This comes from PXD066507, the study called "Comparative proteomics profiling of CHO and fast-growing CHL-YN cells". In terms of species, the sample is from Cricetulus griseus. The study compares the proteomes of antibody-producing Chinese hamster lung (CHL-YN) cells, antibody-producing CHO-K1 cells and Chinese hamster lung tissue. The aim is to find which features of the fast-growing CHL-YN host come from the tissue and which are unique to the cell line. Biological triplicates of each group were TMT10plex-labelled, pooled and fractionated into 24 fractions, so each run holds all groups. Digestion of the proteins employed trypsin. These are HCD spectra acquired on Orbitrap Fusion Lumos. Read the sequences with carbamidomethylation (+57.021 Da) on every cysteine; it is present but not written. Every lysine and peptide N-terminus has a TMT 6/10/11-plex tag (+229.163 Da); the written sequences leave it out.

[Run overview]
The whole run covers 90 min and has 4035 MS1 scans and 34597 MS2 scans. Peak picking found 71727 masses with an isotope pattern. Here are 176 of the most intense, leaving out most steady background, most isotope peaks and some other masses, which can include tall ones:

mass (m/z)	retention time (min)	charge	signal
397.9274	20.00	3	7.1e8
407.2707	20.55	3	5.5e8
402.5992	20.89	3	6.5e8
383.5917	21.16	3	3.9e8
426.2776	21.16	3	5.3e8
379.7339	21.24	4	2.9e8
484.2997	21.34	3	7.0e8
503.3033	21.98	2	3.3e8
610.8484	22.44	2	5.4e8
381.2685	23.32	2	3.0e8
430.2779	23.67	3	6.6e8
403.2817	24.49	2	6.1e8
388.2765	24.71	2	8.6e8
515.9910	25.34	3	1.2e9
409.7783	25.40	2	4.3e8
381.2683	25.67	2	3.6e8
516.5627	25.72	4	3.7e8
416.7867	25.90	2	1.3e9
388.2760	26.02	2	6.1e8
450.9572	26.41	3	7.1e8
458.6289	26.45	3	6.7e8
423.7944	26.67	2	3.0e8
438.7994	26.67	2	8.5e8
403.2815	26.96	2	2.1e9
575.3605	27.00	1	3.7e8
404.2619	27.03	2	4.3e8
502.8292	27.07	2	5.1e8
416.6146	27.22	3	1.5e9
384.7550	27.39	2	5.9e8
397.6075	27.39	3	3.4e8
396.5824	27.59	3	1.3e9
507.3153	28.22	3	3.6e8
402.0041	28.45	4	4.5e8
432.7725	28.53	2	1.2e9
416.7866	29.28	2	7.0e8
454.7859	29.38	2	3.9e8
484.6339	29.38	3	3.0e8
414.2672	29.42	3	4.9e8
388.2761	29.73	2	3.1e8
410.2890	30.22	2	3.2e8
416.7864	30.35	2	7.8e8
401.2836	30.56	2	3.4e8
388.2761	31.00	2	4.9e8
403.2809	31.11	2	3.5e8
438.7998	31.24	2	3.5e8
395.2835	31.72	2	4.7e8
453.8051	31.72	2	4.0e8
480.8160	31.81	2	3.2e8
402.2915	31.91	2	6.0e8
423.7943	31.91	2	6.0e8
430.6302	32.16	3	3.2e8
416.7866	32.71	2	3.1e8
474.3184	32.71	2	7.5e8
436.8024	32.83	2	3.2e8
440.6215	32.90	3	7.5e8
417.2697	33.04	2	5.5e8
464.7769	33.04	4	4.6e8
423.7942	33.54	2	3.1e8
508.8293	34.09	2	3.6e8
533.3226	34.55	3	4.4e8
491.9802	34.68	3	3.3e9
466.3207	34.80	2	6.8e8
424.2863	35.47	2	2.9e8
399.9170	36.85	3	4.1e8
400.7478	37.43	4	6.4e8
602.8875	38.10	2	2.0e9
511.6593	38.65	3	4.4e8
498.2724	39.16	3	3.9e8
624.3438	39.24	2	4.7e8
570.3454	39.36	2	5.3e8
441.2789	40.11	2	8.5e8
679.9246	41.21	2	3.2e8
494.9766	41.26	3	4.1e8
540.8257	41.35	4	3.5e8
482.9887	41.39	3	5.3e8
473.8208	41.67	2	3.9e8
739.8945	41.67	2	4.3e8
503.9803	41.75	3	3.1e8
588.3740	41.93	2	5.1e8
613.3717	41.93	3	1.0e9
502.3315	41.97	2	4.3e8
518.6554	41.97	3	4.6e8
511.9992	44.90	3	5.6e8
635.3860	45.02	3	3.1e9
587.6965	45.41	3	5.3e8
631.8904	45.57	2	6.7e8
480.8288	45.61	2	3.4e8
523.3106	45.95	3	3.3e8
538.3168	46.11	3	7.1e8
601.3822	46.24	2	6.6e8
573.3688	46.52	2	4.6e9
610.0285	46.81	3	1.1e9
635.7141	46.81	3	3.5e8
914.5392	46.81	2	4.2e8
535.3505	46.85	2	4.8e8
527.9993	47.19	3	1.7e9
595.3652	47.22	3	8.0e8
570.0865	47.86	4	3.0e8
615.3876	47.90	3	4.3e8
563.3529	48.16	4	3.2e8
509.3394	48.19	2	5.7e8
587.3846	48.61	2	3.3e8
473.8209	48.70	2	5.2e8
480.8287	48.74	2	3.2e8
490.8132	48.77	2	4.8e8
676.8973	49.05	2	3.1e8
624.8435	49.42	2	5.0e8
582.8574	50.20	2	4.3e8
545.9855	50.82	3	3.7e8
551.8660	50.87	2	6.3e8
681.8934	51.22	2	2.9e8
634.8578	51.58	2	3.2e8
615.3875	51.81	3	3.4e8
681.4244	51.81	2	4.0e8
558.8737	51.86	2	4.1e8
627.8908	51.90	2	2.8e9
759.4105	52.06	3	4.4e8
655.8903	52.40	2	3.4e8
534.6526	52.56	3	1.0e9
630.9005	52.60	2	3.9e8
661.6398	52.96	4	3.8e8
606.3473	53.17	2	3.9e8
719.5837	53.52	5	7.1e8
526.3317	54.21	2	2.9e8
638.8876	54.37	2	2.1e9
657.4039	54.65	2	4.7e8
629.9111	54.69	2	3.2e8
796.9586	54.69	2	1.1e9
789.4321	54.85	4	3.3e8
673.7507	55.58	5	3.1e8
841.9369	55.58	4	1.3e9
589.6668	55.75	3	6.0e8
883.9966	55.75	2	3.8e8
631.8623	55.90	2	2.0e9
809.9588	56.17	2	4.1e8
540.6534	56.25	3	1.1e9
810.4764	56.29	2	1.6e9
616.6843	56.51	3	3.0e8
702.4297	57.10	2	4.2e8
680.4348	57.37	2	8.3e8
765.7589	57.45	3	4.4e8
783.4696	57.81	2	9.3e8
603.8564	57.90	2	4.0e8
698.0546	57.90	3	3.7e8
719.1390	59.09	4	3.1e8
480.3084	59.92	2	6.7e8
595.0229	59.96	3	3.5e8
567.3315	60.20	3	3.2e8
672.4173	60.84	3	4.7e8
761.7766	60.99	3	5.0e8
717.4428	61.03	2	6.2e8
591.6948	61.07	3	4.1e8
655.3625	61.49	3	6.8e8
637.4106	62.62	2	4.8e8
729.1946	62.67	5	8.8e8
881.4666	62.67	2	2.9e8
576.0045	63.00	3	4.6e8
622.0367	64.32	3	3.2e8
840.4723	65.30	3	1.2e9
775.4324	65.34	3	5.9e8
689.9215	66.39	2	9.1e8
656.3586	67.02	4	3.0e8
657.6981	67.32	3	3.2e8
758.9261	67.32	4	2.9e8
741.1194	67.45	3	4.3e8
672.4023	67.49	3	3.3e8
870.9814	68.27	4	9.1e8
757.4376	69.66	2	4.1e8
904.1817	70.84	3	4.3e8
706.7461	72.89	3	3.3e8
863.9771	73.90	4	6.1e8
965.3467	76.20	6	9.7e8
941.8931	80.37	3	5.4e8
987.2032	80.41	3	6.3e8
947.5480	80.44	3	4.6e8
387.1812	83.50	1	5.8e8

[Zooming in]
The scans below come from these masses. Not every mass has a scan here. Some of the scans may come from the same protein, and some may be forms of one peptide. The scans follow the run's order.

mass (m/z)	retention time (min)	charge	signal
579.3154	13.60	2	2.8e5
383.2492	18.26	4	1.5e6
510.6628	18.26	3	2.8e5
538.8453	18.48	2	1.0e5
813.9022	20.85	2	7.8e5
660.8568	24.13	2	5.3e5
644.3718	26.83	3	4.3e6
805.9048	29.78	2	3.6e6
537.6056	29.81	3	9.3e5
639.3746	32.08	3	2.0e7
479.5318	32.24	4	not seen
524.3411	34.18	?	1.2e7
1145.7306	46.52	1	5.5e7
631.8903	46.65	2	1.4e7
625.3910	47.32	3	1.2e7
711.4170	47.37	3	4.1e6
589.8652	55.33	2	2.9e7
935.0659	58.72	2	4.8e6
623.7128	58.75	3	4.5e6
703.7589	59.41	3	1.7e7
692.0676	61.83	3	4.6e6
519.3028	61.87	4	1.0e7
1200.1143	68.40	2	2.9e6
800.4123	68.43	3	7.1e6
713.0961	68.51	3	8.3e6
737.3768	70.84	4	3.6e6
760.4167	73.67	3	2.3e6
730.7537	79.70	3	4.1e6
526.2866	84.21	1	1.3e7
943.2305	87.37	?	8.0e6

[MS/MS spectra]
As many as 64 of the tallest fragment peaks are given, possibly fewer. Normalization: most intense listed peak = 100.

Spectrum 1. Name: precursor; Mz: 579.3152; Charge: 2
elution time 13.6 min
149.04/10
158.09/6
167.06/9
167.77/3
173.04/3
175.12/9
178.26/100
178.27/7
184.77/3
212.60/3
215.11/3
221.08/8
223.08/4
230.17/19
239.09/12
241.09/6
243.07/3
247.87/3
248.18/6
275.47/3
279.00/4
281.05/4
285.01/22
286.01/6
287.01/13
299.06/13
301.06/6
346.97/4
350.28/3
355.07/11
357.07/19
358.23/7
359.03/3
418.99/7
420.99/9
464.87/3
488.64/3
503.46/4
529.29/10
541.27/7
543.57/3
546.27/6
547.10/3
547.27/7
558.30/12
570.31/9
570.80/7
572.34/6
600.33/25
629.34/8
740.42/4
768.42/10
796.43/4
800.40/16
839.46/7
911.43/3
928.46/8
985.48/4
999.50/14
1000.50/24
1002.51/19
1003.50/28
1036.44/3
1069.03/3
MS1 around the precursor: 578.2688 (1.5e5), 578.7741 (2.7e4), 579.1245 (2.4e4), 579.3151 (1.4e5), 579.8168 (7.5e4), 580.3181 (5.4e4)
Peptide call: QGNAPAASGR, high
Protein: DnaJ homolog subfamily C member 14 (Dnajc14, G3HRL2)
Fragment assignments:
175.12  y1
558.30  y6
629.34  y7
800.40  y9
358.23  b1
529.29  b3
600.33  b4
768.42  b6
839.46  b7
158.09  y1-17
215.11  y2-17
541.27  y6-17
572.34  a4
740.42  a6
570.31  p-18^2+
570.80  p-17^2+
230.17  tag ion

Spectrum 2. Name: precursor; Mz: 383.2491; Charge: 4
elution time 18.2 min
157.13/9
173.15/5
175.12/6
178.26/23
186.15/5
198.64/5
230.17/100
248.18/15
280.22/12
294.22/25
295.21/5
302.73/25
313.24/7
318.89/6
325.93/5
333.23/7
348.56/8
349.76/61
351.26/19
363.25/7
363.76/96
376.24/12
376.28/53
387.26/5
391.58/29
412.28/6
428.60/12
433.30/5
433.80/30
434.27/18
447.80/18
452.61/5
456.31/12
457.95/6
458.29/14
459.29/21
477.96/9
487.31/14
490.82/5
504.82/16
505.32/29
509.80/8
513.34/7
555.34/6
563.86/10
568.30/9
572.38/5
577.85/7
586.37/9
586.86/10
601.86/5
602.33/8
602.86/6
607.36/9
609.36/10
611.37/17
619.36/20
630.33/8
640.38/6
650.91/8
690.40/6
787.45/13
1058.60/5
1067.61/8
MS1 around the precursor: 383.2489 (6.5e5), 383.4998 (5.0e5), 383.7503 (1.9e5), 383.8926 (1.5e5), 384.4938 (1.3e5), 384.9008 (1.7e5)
Peptide call: KRPANEK, high
Protein: Telomere length and silencing protein 1 homolog isoform X2 (C6H9orf78, G3IGZ6)
Fragment assignments:
376.28  y1
505.32  y2
619.36  y3
690.40  y4
787.45  y5
294.22  b1^2+
456.31  b4^2+
513.34  b5^2+
577.85  b6^2+
487.31  y2-18
602.33  y3-17
363.76  b2-17^2+
412.28  b3-17^2+
447.80  b4-17^2+
504.82  b5-17^2+
230.17  tag ion

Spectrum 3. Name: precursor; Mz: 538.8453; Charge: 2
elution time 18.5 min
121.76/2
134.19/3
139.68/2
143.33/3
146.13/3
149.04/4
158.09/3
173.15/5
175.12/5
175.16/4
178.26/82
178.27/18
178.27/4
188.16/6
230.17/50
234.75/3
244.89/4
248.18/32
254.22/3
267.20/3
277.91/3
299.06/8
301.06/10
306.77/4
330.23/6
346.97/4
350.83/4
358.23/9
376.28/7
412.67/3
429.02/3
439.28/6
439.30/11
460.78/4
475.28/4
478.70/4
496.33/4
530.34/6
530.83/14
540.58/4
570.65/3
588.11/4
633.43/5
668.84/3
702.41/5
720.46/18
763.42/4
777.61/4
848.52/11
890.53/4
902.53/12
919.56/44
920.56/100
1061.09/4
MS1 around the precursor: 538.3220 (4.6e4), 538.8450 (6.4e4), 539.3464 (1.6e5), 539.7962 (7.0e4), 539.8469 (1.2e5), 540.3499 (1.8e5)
Peptide call: not identified

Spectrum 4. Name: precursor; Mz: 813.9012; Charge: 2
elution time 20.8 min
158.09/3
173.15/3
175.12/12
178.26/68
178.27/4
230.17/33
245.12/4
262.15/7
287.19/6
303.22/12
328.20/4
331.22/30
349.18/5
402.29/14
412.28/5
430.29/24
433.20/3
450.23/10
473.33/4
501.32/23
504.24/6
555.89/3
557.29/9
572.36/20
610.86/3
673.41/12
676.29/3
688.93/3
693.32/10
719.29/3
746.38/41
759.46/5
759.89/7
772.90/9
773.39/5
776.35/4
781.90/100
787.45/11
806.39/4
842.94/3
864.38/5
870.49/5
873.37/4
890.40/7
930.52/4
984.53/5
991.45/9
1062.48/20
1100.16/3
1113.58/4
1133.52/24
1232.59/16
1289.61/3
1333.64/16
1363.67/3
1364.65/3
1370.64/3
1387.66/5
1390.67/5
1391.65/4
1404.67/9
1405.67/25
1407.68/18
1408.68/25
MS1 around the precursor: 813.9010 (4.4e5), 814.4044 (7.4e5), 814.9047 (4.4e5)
Peptide call: TVAATNM(+15.99)NETSSR, high
Protein: plus-end-directed kinesin ATPase (LOC100770947, A0A9J7F8W1)
Fragment assignments:
175.12  y1
262.15  y2
349.18  y3
450.23  y4
693.32  y6
331.22  b1
430.29  b2
501.32  b3
572.36  b4
673.41  b5
787.45  b6
158.09  y1-17
245.12  y2-17
433.20  y4-17
676.29  y6-17
776.35  y7-64
890.40  y8-64
991.45  y9-64
1062.48  y10-64
1133.52  y11-64
1232.59  y12-64
412.28  b2-18
870.49  b7-64
984.53  b8-64
1113.58  b9-64
303.22  a1
402.29  a2
473.33  a3
759.46  a6
781.90  p-64^2+
230.17  tag ion

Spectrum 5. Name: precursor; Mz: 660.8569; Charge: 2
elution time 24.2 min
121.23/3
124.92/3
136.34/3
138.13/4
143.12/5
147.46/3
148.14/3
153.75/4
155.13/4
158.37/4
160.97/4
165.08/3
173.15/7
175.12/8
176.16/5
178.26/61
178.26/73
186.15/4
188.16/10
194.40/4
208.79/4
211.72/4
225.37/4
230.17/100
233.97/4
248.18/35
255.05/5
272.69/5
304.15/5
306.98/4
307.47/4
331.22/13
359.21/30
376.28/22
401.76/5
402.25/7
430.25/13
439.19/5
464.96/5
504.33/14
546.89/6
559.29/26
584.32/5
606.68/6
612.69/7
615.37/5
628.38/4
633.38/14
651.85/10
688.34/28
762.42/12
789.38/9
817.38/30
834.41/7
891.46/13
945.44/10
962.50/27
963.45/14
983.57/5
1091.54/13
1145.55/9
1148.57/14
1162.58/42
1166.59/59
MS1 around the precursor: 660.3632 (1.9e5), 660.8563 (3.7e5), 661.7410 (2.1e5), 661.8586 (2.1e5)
Peptide call: EAEEEQK, high
Protein: E3 ubiquitin-protein ligase RNF216 (Rnf216, A0A8C2LQ03)
Fragment assignments:
376.28  y1
504.33  y2
633.38  y3
762.42  y4
891.46  y5
962.50  y6
359.21  b1
430.25  b2
559.29  b3
688.34  b4
817.38  b5
945.44  b6
615.37  y3-18
331.22  a1
402.25  a2
789.38  a5
651.85  p-18^2+
230.17  tag ion

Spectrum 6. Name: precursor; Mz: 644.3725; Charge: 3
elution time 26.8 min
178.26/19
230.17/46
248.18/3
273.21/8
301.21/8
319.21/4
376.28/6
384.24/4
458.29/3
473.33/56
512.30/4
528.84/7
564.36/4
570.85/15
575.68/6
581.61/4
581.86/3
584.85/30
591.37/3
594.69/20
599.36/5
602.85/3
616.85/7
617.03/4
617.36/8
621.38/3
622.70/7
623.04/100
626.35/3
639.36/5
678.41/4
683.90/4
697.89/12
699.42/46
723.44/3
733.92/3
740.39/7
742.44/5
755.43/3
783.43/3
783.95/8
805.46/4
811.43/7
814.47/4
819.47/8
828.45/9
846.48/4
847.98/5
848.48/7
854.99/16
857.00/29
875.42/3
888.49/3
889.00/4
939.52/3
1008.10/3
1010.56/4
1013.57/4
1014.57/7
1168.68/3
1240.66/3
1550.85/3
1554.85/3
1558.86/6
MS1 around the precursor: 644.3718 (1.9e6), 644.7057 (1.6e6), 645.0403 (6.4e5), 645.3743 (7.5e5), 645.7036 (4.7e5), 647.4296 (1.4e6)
Peptide call: AM(+15.99)QNNAKPEPK, high
Protein: Proteasomal ubiquitin receptor ADRM1 (Adrm1, G3HGW5)
Fragment assignments:
376.28  y1
473.33  y2
699.42  y4
528.84  y5^2+
564.36  y6^2+
621.38  y7^2+
678.41  y8^2+
742.44  y9^2+
301.21  b1
875.42  b6
616.85  b7^2+
733.92  y9-17^2+
384.24  b2-64
512.30  b3-64
626.35  b4-64
740.39  b5-64
811.43  b6-64
1168.68  b7-64
273.21  a1
623.04  p-64^3+
230.17  tag ion

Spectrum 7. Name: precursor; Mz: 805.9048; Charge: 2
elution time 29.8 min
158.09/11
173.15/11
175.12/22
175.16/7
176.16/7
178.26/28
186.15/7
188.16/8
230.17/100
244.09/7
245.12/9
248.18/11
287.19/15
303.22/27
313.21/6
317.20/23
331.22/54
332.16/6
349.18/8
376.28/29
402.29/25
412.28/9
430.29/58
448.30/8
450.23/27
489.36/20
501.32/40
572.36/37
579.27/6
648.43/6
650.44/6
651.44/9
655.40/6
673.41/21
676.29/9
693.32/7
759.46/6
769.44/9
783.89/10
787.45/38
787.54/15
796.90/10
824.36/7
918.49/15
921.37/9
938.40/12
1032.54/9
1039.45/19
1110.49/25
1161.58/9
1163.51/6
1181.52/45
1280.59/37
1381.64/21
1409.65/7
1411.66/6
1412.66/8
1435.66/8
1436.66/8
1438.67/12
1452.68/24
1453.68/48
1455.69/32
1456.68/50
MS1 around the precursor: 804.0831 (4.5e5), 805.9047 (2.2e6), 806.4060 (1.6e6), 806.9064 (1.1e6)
Against scan 4, this peptide measures about 15.99 Da lighter. Recurring here: scan 4's b3, b4, b5, b6, y1, y3, y4 and y6.
Peptide call: TVAATNMNETSSR, high
Protein: plus-end-directed kinesin ATPase (LOC100770947, A0A9J7F8W1)
Fragment assignments:
175.12  y1
349.18  y3
450.23  y4
579.27  y5
693.32  y6
824.36  y7
938.40  y8
1039.45  y9
1110.49  y10
1181.52  y11
1280.59  y12
331.22  b1
430.29  b2
501.32  b3
572.36  b4
673.41  b5
787.45  b6
918.49  b7
1032.54  b8
1161.58  b9
158.09  y1-17
245.12  y2-17
332.16  y3-17
676.29  y6-17
921.37  y8-17
1163.51  y11-18
412.28  b2-18
655.40  b5-18
769.44  b6-18
303.22  a1
402.29  a2
759.46  a6
796.90  p-18^2+
244.09  internal NE
230.17  tag ion

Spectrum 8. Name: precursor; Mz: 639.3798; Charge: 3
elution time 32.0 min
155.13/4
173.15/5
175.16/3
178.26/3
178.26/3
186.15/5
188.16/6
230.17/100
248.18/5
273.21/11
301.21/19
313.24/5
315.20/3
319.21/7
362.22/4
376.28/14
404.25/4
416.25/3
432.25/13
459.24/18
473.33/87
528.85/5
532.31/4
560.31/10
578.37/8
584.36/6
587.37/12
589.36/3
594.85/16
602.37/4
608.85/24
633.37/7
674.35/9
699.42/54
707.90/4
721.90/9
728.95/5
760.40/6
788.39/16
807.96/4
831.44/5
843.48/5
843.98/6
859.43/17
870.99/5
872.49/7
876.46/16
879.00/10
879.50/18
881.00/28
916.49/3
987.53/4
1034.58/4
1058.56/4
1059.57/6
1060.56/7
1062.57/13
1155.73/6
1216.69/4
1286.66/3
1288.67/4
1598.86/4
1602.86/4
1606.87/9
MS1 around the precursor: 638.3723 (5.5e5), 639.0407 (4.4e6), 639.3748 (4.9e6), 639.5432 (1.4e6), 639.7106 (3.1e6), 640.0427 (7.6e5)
Peptide call: AMQNNAKPEPK selected as M+1, fairly high
Protein: Proteasomal ubiquitin receptor ADRM1 (Adrm1, G3HGW5)
Fragment assignments:
376.28  y1
473.33  y2
602.37  y3
699.42  y4
528.85  y5^2+
807.96  y10^2+
301.21  b1
432.25  b2
560.31  b3
674.35  b4
788.39  b5
859.43  b6
1216.69  b7
608.85  b7^2+
721.90  b9^2+
584.36  y3-18
273.21  a1
404.25  a2
532.31  a3
760.40  a5
831.44  a6
633.37  p-17^3+
230.17  tag ion

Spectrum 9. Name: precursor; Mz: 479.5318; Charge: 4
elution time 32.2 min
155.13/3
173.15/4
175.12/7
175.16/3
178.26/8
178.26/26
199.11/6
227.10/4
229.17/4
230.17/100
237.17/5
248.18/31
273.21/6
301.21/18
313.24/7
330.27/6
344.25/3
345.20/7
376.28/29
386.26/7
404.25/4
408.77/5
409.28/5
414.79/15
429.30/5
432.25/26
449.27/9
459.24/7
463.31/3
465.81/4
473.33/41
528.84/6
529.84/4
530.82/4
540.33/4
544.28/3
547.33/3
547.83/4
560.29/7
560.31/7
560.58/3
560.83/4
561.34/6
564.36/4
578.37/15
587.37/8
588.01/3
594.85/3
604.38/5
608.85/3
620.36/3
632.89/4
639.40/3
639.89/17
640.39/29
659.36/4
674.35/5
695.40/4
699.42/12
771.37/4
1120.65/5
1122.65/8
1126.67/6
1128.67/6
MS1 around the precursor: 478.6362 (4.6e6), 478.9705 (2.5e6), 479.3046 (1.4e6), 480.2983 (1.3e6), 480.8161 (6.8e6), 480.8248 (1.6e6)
Against scan 6, the neutral mass is about 16.00 Da lighter. Recurring here: that scan's b1, y1, y2, y4, y5^2+ and y6^2+. Shifted by that mass, divided by the ion's charge: scan 6's b7^2+ to 608.85.
Peptide call: AMQNNAKPEPK, high
Protein: Proteasomal ubiquitin receptor ADRM1 (Adrm1, G3HGW5)
Fragment assignments:
376.28  y1
473.33  y2
237.17  y2^2+
699.42  y4
528.84  y5^2+
564.36  y6^2+
301.21  b1
432.25  b2
560.31  b3
674.35  b4
608.85  b7^2+
771.37  b5-17
273.21  a1
404.25  a2
640.39  internal NAKP
230.17  tag ion

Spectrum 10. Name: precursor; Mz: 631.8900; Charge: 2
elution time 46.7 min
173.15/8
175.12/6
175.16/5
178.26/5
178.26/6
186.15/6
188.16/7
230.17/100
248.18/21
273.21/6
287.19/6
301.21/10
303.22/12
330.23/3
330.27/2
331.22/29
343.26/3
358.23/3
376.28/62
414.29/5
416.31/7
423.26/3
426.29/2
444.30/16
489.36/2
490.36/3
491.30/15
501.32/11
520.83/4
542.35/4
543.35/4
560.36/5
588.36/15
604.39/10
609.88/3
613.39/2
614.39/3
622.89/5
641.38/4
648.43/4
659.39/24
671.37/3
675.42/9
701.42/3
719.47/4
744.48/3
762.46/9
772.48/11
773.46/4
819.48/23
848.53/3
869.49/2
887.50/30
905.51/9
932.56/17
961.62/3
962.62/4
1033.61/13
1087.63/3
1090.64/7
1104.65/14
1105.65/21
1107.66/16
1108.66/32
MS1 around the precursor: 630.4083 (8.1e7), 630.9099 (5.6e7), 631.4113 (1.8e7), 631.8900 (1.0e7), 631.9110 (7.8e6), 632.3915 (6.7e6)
Peptide call: TLGSAIDK, high
Protein: Glutamine--tRNA ligase (H671_4g13282, A0A061I7C5)
Fragment assignments:
376.28  y1
491.30  y2
604.39  y3
675.42  y4
762.46  y5
819.48  y6
932.56  y7
331.22  b1
444.30  b2
501.32  b3
588.36  b4
659.39  b5
772.48  b6
887.50  b7
426.29  b2-18
641.38  b5-18
869.49  b7-18
303.22  a1
416.31  a2
560.36  a4
744.48  a6
622.89  p-18^2+
230.17  tag ion

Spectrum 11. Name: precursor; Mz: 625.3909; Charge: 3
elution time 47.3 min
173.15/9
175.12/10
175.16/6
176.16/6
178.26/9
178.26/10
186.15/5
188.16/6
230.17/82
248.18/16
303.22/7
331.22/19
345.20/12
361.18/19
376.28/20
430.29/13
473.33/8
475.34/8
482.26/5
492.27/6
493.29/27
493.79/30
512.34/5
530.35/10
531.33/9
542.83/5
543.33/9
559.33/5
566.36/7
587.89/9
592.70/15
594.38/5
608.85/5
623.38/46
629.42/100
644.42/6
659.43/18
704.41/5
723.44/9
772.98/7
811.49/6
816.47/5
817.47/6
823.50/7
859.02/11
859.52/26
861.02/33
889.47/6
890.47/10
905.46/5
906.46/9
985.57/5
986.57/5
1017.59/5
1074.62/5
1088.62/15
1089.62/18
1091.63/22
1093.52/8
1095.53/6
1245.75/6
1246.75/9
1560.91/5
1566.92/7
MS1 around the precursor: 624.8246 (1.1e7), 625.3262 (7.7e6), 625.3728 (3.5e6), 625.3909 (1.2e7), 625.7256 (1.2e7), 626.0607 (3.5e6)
Peptide call: TVTLKEDPGKV, high
Protein: Glutamine--tRNA ligase (H671_4g13282, A0A061I7C5)
Fragment assignments:
475.34  y2
629.42  y4
331.22  b1
430.29  b2
531.33  b3
644.42  b4
1245.75  b7
623.38  b7^2+
303.22  a1
512.34  internal PGK
230.17  tag ion
1246.75  b7 isotope

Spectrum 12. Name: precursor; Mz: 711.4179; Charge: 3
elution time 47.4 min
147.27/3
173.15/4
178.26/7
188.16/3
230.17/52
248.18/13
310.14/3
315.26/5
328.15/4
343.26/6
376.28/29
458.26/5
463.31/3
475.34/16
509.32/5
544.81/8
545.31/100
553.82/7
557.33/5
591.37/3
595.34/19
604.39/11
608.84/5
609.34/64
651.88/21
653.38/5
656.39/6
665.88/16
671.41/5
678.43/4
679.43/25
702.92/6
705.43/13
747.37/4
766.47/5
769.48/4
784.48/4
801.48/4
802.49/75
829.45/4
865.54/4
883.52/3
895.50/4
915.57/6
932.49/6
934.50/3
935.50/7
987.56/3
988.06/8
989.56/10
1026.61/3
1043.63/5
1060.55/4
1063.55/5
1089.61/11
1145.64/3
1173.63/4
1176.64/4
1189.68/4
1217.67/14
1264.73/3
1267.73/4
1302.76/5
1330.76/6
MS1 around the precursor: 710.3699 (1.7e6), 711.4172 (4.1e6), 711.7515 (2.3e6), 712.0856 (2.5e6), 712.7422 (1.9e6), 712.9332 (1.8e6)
Peptide call: ICKNDQIPTEVK, high
Protein: FUN14 domain-containing protein 2 (Fundc2, A0A061HYK1)
Fragment assignments:
376.28  y1
475.34  y2
604.39  y3
705.43  y4
802.49  y5
915.57  y6
1043.63  y7
895.50  y11^2+
343.26  b1
1089.61  b5
545.31  b5^2+
1217.67  b6
609.34  b6^2+
1330.76  b7
665.88  b7^2+
829.45  b10^2+
784.48  y5-18
1026.61  y7-17
315.26  a1
1189.68  a6
1302.76  a7
310.14  internal PTE-18
328.15  internal PTE
747.37  internal CKND
230.17  tag ion

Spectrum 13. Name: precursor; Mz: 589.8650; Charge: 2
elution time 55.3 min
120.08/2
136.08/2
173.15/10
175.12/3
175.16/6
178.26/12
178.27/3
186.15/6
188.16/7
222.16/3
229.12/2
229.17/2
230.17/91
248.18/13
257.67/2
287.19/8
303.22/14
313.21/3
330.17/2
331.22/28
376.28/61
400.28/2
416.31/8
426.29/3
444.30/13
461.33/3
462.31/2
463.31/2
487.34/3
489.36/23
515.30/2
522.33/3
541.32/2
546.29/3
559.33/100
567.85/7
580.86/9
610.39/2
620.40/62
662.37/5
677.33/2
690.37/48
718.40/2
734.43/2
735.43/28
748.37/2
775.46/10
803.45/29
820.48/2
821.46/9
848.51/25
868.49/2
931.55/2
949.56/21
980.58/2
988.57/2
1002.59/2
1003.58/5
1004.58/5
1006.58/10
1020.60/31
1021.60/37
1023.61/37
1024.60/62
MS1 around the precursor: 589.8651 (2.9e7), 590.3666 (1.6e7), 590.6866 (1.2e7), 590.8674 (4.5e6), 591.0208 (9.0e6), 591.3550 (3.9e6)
Peptide call: none found

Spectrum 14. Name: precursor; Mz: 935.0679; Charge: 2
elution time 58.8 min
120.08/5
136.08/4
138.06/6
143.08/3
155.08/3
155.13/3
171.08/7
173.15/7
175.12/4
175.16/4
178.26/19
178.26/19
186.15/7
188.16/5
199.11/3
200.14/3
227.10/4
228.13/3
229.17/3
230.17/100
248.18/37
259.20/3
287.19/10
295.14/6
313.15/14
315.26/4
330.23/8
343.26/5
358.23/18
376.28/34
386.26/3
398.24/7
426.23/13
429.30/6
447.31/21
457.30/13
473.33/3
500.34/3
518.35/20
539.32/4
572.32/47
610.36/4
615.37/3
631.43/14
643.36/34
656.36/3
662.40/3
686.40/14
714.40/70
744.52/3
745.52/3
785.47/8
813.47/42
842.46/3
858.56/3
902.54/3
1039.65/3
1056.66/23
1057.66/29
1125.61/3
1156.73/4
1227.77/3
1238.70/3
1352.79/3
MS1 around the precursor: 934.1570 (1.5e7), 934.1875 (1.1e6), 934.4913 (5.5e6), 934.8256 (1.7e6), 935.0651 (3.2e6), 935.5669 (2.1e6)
Peptide call: GAVDAAVPTNIIAAK, high
Protein: V-type proton ATPase subunit H (Atp6v1h, A0A8C2QKF5)
Fragment assignments:
376.28  y1
447.31  y2
518.35  y3
631.43  y4
744.52  y5
858.56  y6
1056.66  y8
287.19  b1
358.23  b2
457.30  b3
572.32  b4
643.36  b5
714.40  b6
813.47  b7
1125.61  b10
1238.70  b11
500.34  y3-18
259.20  a1
330.23  a2
429.30  a3
615.37  a5
686.40  a6
785.47  a7
143.08  internal AA
199.11  internal PT
200.14  internal NI-28
228.13  internal NI
295.14  internal PTN-18
313.15  internal PTN
426.23  internal PTNI
539.32  internal PTNII
610.36  internal PTNIIA
230.17  tag ion
1057.66  y8 isotope

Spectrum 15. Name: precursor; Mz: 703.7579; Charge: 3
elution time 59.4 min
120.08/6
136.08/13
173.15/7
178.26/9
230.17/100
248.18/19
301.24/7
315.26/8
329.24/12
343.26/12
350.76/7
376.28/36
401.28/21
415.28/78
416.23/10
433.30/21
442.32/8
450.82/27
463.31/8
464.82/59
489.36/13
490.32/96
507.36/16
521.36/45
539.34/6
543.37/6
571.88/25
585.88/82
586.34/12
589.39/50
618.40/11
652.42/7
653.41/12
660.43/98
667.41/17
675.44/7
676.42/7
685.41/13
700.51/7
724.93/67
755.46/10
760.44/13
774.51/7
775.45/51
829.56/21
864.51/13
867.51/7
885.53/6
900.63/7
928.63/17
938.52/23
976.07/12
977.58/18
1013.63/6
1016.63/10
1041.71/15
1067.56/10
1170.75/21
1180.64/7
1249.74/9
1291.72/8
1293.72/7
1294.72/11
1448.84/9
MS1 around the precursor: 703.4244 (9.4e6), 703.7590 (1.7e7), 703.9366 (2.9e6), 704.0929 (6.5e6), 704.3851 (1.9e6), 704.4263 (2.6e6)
Peptide call: no confident match

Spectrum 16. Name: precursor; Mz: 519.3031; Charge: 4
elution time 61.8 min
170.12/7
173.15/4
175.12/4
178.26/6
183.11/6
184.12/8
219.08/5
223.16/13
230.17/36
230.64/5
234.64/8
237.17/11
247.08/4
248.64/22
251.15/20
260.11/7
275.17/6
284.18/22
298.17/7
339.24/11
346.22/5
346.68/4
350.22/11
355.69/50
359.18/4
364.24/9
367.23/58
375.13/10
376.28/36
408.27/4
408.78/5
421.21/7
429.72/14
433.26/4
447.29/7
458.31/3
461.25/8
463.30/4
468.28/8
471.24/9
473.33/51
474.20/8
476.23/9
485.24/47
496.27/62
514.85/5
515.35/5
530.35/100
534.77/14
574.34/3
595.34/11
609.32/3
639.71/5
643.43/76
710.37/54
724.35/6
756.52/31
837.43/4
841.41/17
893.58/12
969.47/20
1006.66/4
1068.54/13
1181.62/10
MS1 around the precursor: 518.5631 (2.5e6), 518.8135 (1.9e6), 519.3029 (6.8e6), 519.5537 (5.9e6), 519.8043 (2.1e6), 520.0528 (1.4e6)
Peptide call: HEVDMQVLHLLGPK, high
Protein: Glutamine--tRNA ligase (H671_4g13282, A0A061I7C5)
Fragment assignments:
376.28  y1
473.33  y2
237.17  y2^2+
530.35  y3
643.43  y4
756.52  y5
893.58  y6
447.29  y6^2+
1006.66  y7
367.23  b1
184.12  b1^2+
496.27  b2
248.64  b2^2+
595.34  b3
298.17  b3^2+
710.37  b4
355.69  b4^2+
841.41  b5
421.21  b5^2+
969.47  b6
485.24  b6^2+
1068.54  b7
534.77  b7^2+
1181.62  b8
346.68  b4-18^2+
476.23  b6-18^2+
339.24  a1
468.28  a2
219.08  internal DM-28
223.16  internal LH-28
247.08  internal DM
251.15  internal LH
260.11  internal MQ
350.22  internal VLH
359.18  internal MQV
364.24  internal LHL
375.13  internal DMQ
463.30  internal VLHL
474.20  internal VDMQ
230.17  tag ion

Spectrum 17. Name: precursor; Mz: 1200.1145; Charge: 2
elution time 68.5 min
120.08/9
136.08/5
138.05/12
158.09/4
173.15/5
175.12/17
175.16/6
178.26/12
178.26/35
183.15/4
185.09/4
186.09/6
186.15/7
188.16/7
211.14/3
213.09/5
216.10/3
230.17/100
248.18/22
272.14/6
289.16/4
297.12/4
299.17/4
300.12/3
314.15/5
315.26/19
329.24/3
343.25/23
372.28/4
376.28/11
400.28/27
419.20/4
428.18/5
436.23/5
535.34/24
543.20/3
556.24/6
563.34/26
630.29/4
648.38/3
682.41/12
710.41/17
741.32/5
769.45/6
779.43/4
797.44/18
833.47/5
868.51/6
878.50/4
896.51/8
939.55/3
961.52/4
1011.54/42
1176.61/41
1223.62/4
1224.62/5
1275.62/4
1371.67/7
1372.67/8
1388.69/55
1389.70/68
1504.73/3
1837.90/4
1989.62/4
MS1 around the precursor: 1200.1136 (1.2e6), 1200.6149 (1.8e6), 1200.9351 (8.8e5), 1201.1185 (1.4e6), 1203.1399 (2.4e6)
Peptide call: LGYFSVDPDSQQGQLVFNR, high
Protein: Glutamine--tRNA ligase (H671_4g13282, A0A061I7C5)
Fragment assignments:
175.12  y1
289.16  y2
436.23  y3
648.38  y5
833.47  y7
961.52  y8
1176.61  y10
1388.69  y12
343.25  b1
400.28  b2
563.34  b3
710.41  b4
797.44  b5
896.51  b6
1011.54  b7
1223.62  b9
158.09  y1-17
272.14  y2-17
419.20  y3-17
1371.67  y12-17
779.43  b5-18
878.50  b6-18
315.26  a1
372.28  a2
535.34  a3
682.41  a4
769.45  a5
868.51  a6
185.09  internal DP-28
186.09  internal QG
213.09  internal DP
216.10  internal SQ
299.17  internal GQL
300.12  internal PDS
314.15  internal QQG
428.18  internal PDSQ
556.24  internal PDSQQ
120.08  imm. F
136.08  imm. Y
230.17  tag ion
1224.62  b9 isotope
1372.67  y12-17 isotope
1389.70  y12 isotope

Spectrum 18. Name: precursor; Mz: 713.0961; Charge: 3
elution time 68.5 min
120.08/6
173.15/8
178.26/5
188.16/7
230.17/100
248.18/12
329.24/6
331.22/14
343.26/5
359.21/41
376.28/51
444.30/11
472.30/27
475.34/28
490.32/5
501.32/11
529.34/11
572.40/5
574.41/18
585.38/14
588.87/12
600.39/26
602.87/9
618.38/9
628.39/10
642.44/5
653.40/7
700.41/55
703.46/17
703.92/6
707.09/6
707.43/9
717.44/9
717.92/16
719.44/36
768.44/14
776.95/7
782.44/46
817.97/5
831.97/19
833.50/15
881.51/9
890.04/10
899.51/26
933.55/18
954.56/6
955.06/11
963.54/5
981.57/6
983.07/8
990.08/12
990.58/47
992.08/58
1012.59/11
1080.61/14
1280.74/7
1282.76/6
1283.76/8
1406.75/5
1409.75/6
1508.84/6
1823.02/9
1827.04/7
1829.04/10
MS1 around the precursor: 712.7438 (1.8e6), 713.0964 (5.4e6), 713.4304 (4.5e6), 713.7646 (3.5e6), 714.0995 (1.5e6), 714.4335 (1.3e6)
Peptide call: EIIDKFTEEVVK, high
Protein: 4-trimethylaminobutyraldehyde dehydrogenase (Aldh9a1, A0A8C2N043)
Fragment assignments:
376.28  y1
475.34  y2
574.41  y3
703.46  y4
933.55  y6
1080.61  y7
719.44  y8^2+
776.95  y9^2+
833.50  y10^2+
890.04  y11^2+
359.21  b1
472.30  b2
585.38  b3
700.41  b4
529.34  b5^2+
602.87  b6^2+
653.40  b7^2+
717.92  b8^2+
782.44  b9^2+
831.97  b10^2+
881.51  b11^2+
768.44  y9-17^2+
331.22  a1
444.30  a2
707.09  p-18^3+
707.43  p-17^3+
120.08  imm. F
230.17  tag ion

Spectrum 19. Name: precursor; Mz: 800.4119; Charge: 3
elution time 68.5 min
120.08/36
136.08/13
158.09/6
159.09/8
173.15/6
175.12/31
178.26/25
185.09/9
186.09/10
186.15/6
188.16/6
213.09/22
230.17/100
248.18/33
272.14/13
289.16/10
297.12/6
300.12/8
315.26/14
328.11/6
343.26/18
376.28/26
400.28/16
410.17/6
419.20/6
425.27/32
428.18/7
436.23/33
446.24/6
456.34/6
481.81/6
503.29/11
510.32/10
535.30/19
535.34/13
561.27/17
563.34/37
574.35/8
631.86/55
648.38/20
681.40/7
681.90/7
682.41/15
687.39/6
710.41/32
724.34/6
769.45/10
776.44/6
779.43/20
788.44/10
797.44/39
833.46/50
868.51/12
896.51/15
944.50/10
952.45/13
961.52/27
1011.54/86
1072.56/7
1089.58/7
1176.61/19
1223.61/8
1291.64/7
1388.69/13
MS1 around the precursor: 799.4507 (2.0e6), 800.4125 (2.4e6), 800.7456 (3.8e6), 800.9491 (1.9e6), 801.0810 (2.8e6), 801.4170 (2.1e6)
The same neutral mass as scan 17, in a different charge state and at about the same time. Recurring here: scan 17's y1, y2, y3, y5, y7, y8, y10 and y12.
Peptide call: LGYFSVDPDSQQGQLVFNR, high
Protein: Glutamine--tRNA ligase (H671_4g13282, A0A061I7C5)
Fragment assignments:
175.12  y1
289.16  y2
436.23  y3
535.30  y4
648.38  y5
776.44  y6
833.46  y7
961.52  y8
1089.58  y9
1176.61  y10
1291.64  y11
1388.69  y12
343.26  b1
400.28  b2
563.34  b3
710.41  b4
797.44  b5
896.51  b6
1011.54  b7
1223.61  b9
158.09  y1-17
272.14  y2-17
419.20  y3-17
944.50  y8-17
1072.56  y9-17
779.43  b5-18
315.26  a1
535.34  a3
682.41  a4
769.45  a5
868.51  a6
185.09  internal DP-28
186.09  internal QG
213.09  internal DP
300.12  internal PDS
328.11  internal DPD
428.18  internal PDSQ
120.08  imm. F
136.08  imm. Y
230.17  tag ion

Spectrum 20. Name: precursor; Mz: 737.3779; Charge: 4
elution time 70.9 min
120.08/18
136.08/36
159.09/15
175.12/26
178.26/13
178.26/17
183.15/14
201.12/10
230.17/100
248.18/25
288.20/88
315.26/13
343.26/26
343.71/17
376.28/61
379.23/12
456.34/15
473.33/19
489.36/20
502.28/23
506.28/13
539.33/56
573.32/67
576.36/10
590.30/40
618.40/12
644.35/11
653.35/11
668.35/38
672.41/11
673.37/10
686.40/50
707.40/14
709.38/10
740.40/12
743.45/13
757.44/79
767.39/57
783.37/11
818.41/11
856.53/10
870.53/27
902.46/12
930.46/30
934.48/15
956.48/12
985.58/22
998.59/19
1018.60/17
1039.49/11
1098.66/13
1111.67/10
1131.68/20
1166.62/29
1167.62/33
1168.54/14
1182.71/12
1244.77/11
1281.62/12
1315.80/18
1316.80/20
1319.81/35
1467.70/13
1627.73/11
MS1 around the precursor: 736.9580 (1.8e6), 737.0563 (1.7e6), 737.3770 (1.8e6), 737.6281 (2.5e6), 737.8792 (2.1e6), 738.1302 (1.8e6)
Peptide call: SNAALALQLAHCWLEQQDHQDIR, high
Protein: Folylpolyglutamate synthase, mitochondrial (FPGS, Q924L9)
Fragment assignments:
175.12  y1
288.20  y2
668.35  y5
783.37  y6
1039.49  y8
1168.54  y9
1281.62  y10
1467.70  y11
1627.73  y12
502.28  b3
573.32  b4
686.40  b5
757.44  b6
870.53  b7
998.59  b8
1111.67  b9
1182.71  b10
740.40  b12^2+
159.09  imm. W
230.17  tag ion

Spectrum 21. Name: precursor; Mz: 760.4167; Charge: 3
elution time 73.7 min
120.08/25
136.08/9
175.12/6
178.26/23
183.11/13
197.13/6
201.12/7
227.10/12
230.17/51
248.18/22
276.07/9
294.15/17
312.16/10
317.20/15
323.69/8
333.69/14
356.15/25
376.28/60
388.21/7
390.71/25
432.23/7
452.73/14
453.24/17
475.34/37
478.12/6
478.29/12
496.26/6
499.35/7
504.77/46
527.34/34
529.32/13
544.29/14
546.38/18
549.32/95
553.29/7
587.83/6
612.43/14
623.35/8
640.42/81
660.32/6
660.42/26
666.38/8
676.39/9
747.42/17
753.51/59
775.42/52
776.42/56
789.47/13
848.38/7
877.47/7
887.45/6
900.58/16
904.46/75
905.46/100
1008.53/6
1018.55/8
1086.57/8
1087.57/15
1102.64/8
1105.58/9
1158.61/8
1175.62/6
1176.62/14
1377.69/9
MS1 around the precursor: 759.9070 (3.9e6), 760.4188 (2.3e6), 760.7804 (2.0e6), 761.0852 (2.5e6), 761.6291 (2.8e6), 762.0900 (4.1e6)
Peptide call: SPLIIFSDCDLENAVK, high
Protein: 4-trimethylaminobutyraldehyde dehydrogenase (Aldh9a1, A0A8C2N043)
Fragment assignments:
376.28  y1
475.34  y2
546.38  y3
660.42  y4
789.47  y5
317.20  b1
527.34  b3
640.42  b4
753.51  b5
900.58  b6
1102.64  b8
1377.69  b10
499.35  a3
612.43  a4
478.12  internal SDCD
120.08  imm. F
230.17  tag ion

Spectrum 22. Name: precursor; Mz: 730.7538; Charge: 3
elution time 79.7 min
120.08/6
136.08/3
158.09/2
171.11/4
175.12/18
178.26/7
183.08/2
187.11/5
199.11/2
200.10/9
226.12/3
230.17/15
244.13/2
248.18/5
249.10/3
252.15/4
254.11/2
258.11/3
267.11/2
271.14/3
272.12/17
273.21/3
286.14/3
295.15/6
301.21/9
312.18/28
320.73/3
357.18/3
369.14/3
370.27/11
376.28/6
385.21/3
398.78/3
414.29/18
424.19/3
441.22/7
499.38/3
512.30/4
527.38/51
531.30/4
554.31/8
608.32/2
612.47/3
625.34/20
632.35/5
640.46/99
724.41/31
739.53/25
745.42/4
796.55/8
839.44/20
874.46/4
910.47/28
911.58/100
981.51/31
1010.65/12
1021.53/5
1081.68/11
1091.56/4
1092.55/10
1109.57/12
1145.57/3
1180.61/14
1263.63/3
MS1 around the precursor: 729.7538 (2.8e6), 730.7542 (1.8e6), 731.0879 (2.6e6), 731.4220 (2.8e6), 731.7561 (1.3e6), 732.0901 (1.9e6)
Peptide call: ALLLVGDVAQAADVAIEHR, high
Protein: Vacuolar protein sorting-associated protein 16 homolog (Vps16, G3H445)
Fragment assignments:
175.12  y1
312.18  y2
441.22  y3
554.31  y4
625.34  y5
724.41  y6
839.44  y7
910.47  y8
981.51  y9
1109.57  y10
1180.61  y11
301.21  b1
414.29  b2
527.38  b3
640.46  b4
739.53  b5
796.55  b6
911.58  b7
1010.65  b8
1081.68  b9
158.09  y1-17
295.15  y2-17
424.19  y3-17
608.32  y5-17
1091.56  y10-18
1092.55  y10-17
273.21  a1
499.38  a3
612.47  a4
171.11  internal VA
200.10  internal AQ
249.10  internal EH-18
258.11  internal AAD
267.11  internal EH
271.14  internal AQA
272.12  internal VGD
286.14  internal DVA
357.18  internal AADV
385.21  internal LVGD
230.17  tag ion

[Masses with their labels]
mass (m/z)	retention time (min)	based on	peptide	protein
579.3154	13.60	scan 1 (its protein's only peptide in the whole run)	QGNAPAASGR	Dnajc14 (rests on one peptide)
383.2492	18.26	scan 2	KRPANEK	C6H9orf78
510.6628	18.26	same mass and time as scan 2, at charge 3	KRPANEK	C6H9orf78
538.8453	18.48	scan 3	unknown	-
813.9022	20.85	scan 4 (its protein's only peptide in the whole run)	TVAATNM(+15.99)NETSSR	plus-end-directed kinesin ATPase (A0A9J7F8W1) (rests on one peptide)
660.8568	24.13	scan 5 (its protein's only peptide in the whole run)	EAEEEQK	Rnf216 (rests on one peptide)
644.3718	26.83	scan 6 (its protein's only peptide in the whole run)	AM(+15.99)QNNAKPEPK	Adrm1 (rests on one peptide)
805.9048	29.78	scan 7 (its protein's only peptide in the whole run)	TVAATNMNETSSR	plus-end-directed kinesin ATPase (A0A9J7F8W1) (rests on one peptide)
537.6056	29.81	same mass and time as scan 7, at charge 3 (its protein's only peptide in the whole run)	TVAATNMNETSSR	plus-end-directed kinesin ATPase (A0A9J7F8W1) (rests on one peptide)
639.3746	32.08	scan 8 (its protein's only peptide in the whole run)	AMQNNAKPEPK selected as M+1	Adrm1 (rests on one peptide)
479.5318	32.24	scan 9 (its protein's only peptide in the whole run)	AMQNNAKPEPK	Adrm1 (rests on one peptide)
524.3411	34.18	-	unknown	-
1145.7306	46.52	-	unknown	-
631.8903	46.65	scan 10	TLGSAIDK	Glutamine--tRNA ligase (A0A061I7C5)
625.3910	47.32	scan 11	TVTLKEDPGKV	Glutamine--tRNA ligase (A0A061I7C5)
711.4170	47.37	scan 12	ICKNDQIPTEVK	Fundc2
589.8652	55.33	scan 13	unknown	-
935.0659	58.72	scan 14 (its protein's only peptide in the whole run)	GAVDAAVPTNIIAAK	Atp6v1h (rests on one peptide)
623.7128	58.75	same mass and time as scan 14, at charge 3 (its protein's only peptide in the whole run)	GAVDAAVPTNIIAAK	Atp6v1h (rests on one peptide)
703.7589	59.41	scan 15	unknown	-
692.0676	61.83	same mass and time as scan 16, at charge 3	HEVDMQVLHLLGPK	Glutamine--tRNA ligase (A0A061I7C5)
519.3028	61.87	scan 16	HEVDMQVLHLLGPK	Glutamine--tRNA ligase (A0A061I7C5)
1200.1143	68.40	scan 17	LGYFSVDPDSQQGQLVFNR	Glutamine--tRNA ligase (A0A061I7C5)
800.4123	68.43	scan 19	LGYFSVDPDSQQGQLVFNR	Glutamine--tRNA ligase (A0A061I7C5)
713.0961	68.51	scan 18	EIIDKFTEEVVK	Aldh9a1
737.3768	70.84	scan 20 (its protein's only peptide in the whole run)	SNAALALQLAHCWLEQQDHQDIR	FPGS (rests on one peptide)
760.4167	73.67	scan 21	SPLIIFSDCDLENAVK	Aldh9a1
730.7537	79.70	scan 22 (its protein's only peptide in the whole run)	ALLLVGDVAQAADVAIEHR	Vps16 (rests on one peptide)
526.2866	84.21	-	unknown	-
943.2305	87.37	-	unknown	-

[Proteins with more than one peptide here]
- Scans 10, 11, 16, 17 and 19: 4 peptides of Glutamine--tRNA ligase (H671_4g13282, A0A061I7C5). These scans cover residues 43-50, 186-199 and 779-808 of its 808 residues.
- Scans 18 and 21: 2 peptides of 4-trimethylaminobutyraldehyde dehydrogenase (Aldh9a1, A0A8C2N043). These scans cover residues 283-298 and 323-334 of its 521 residues.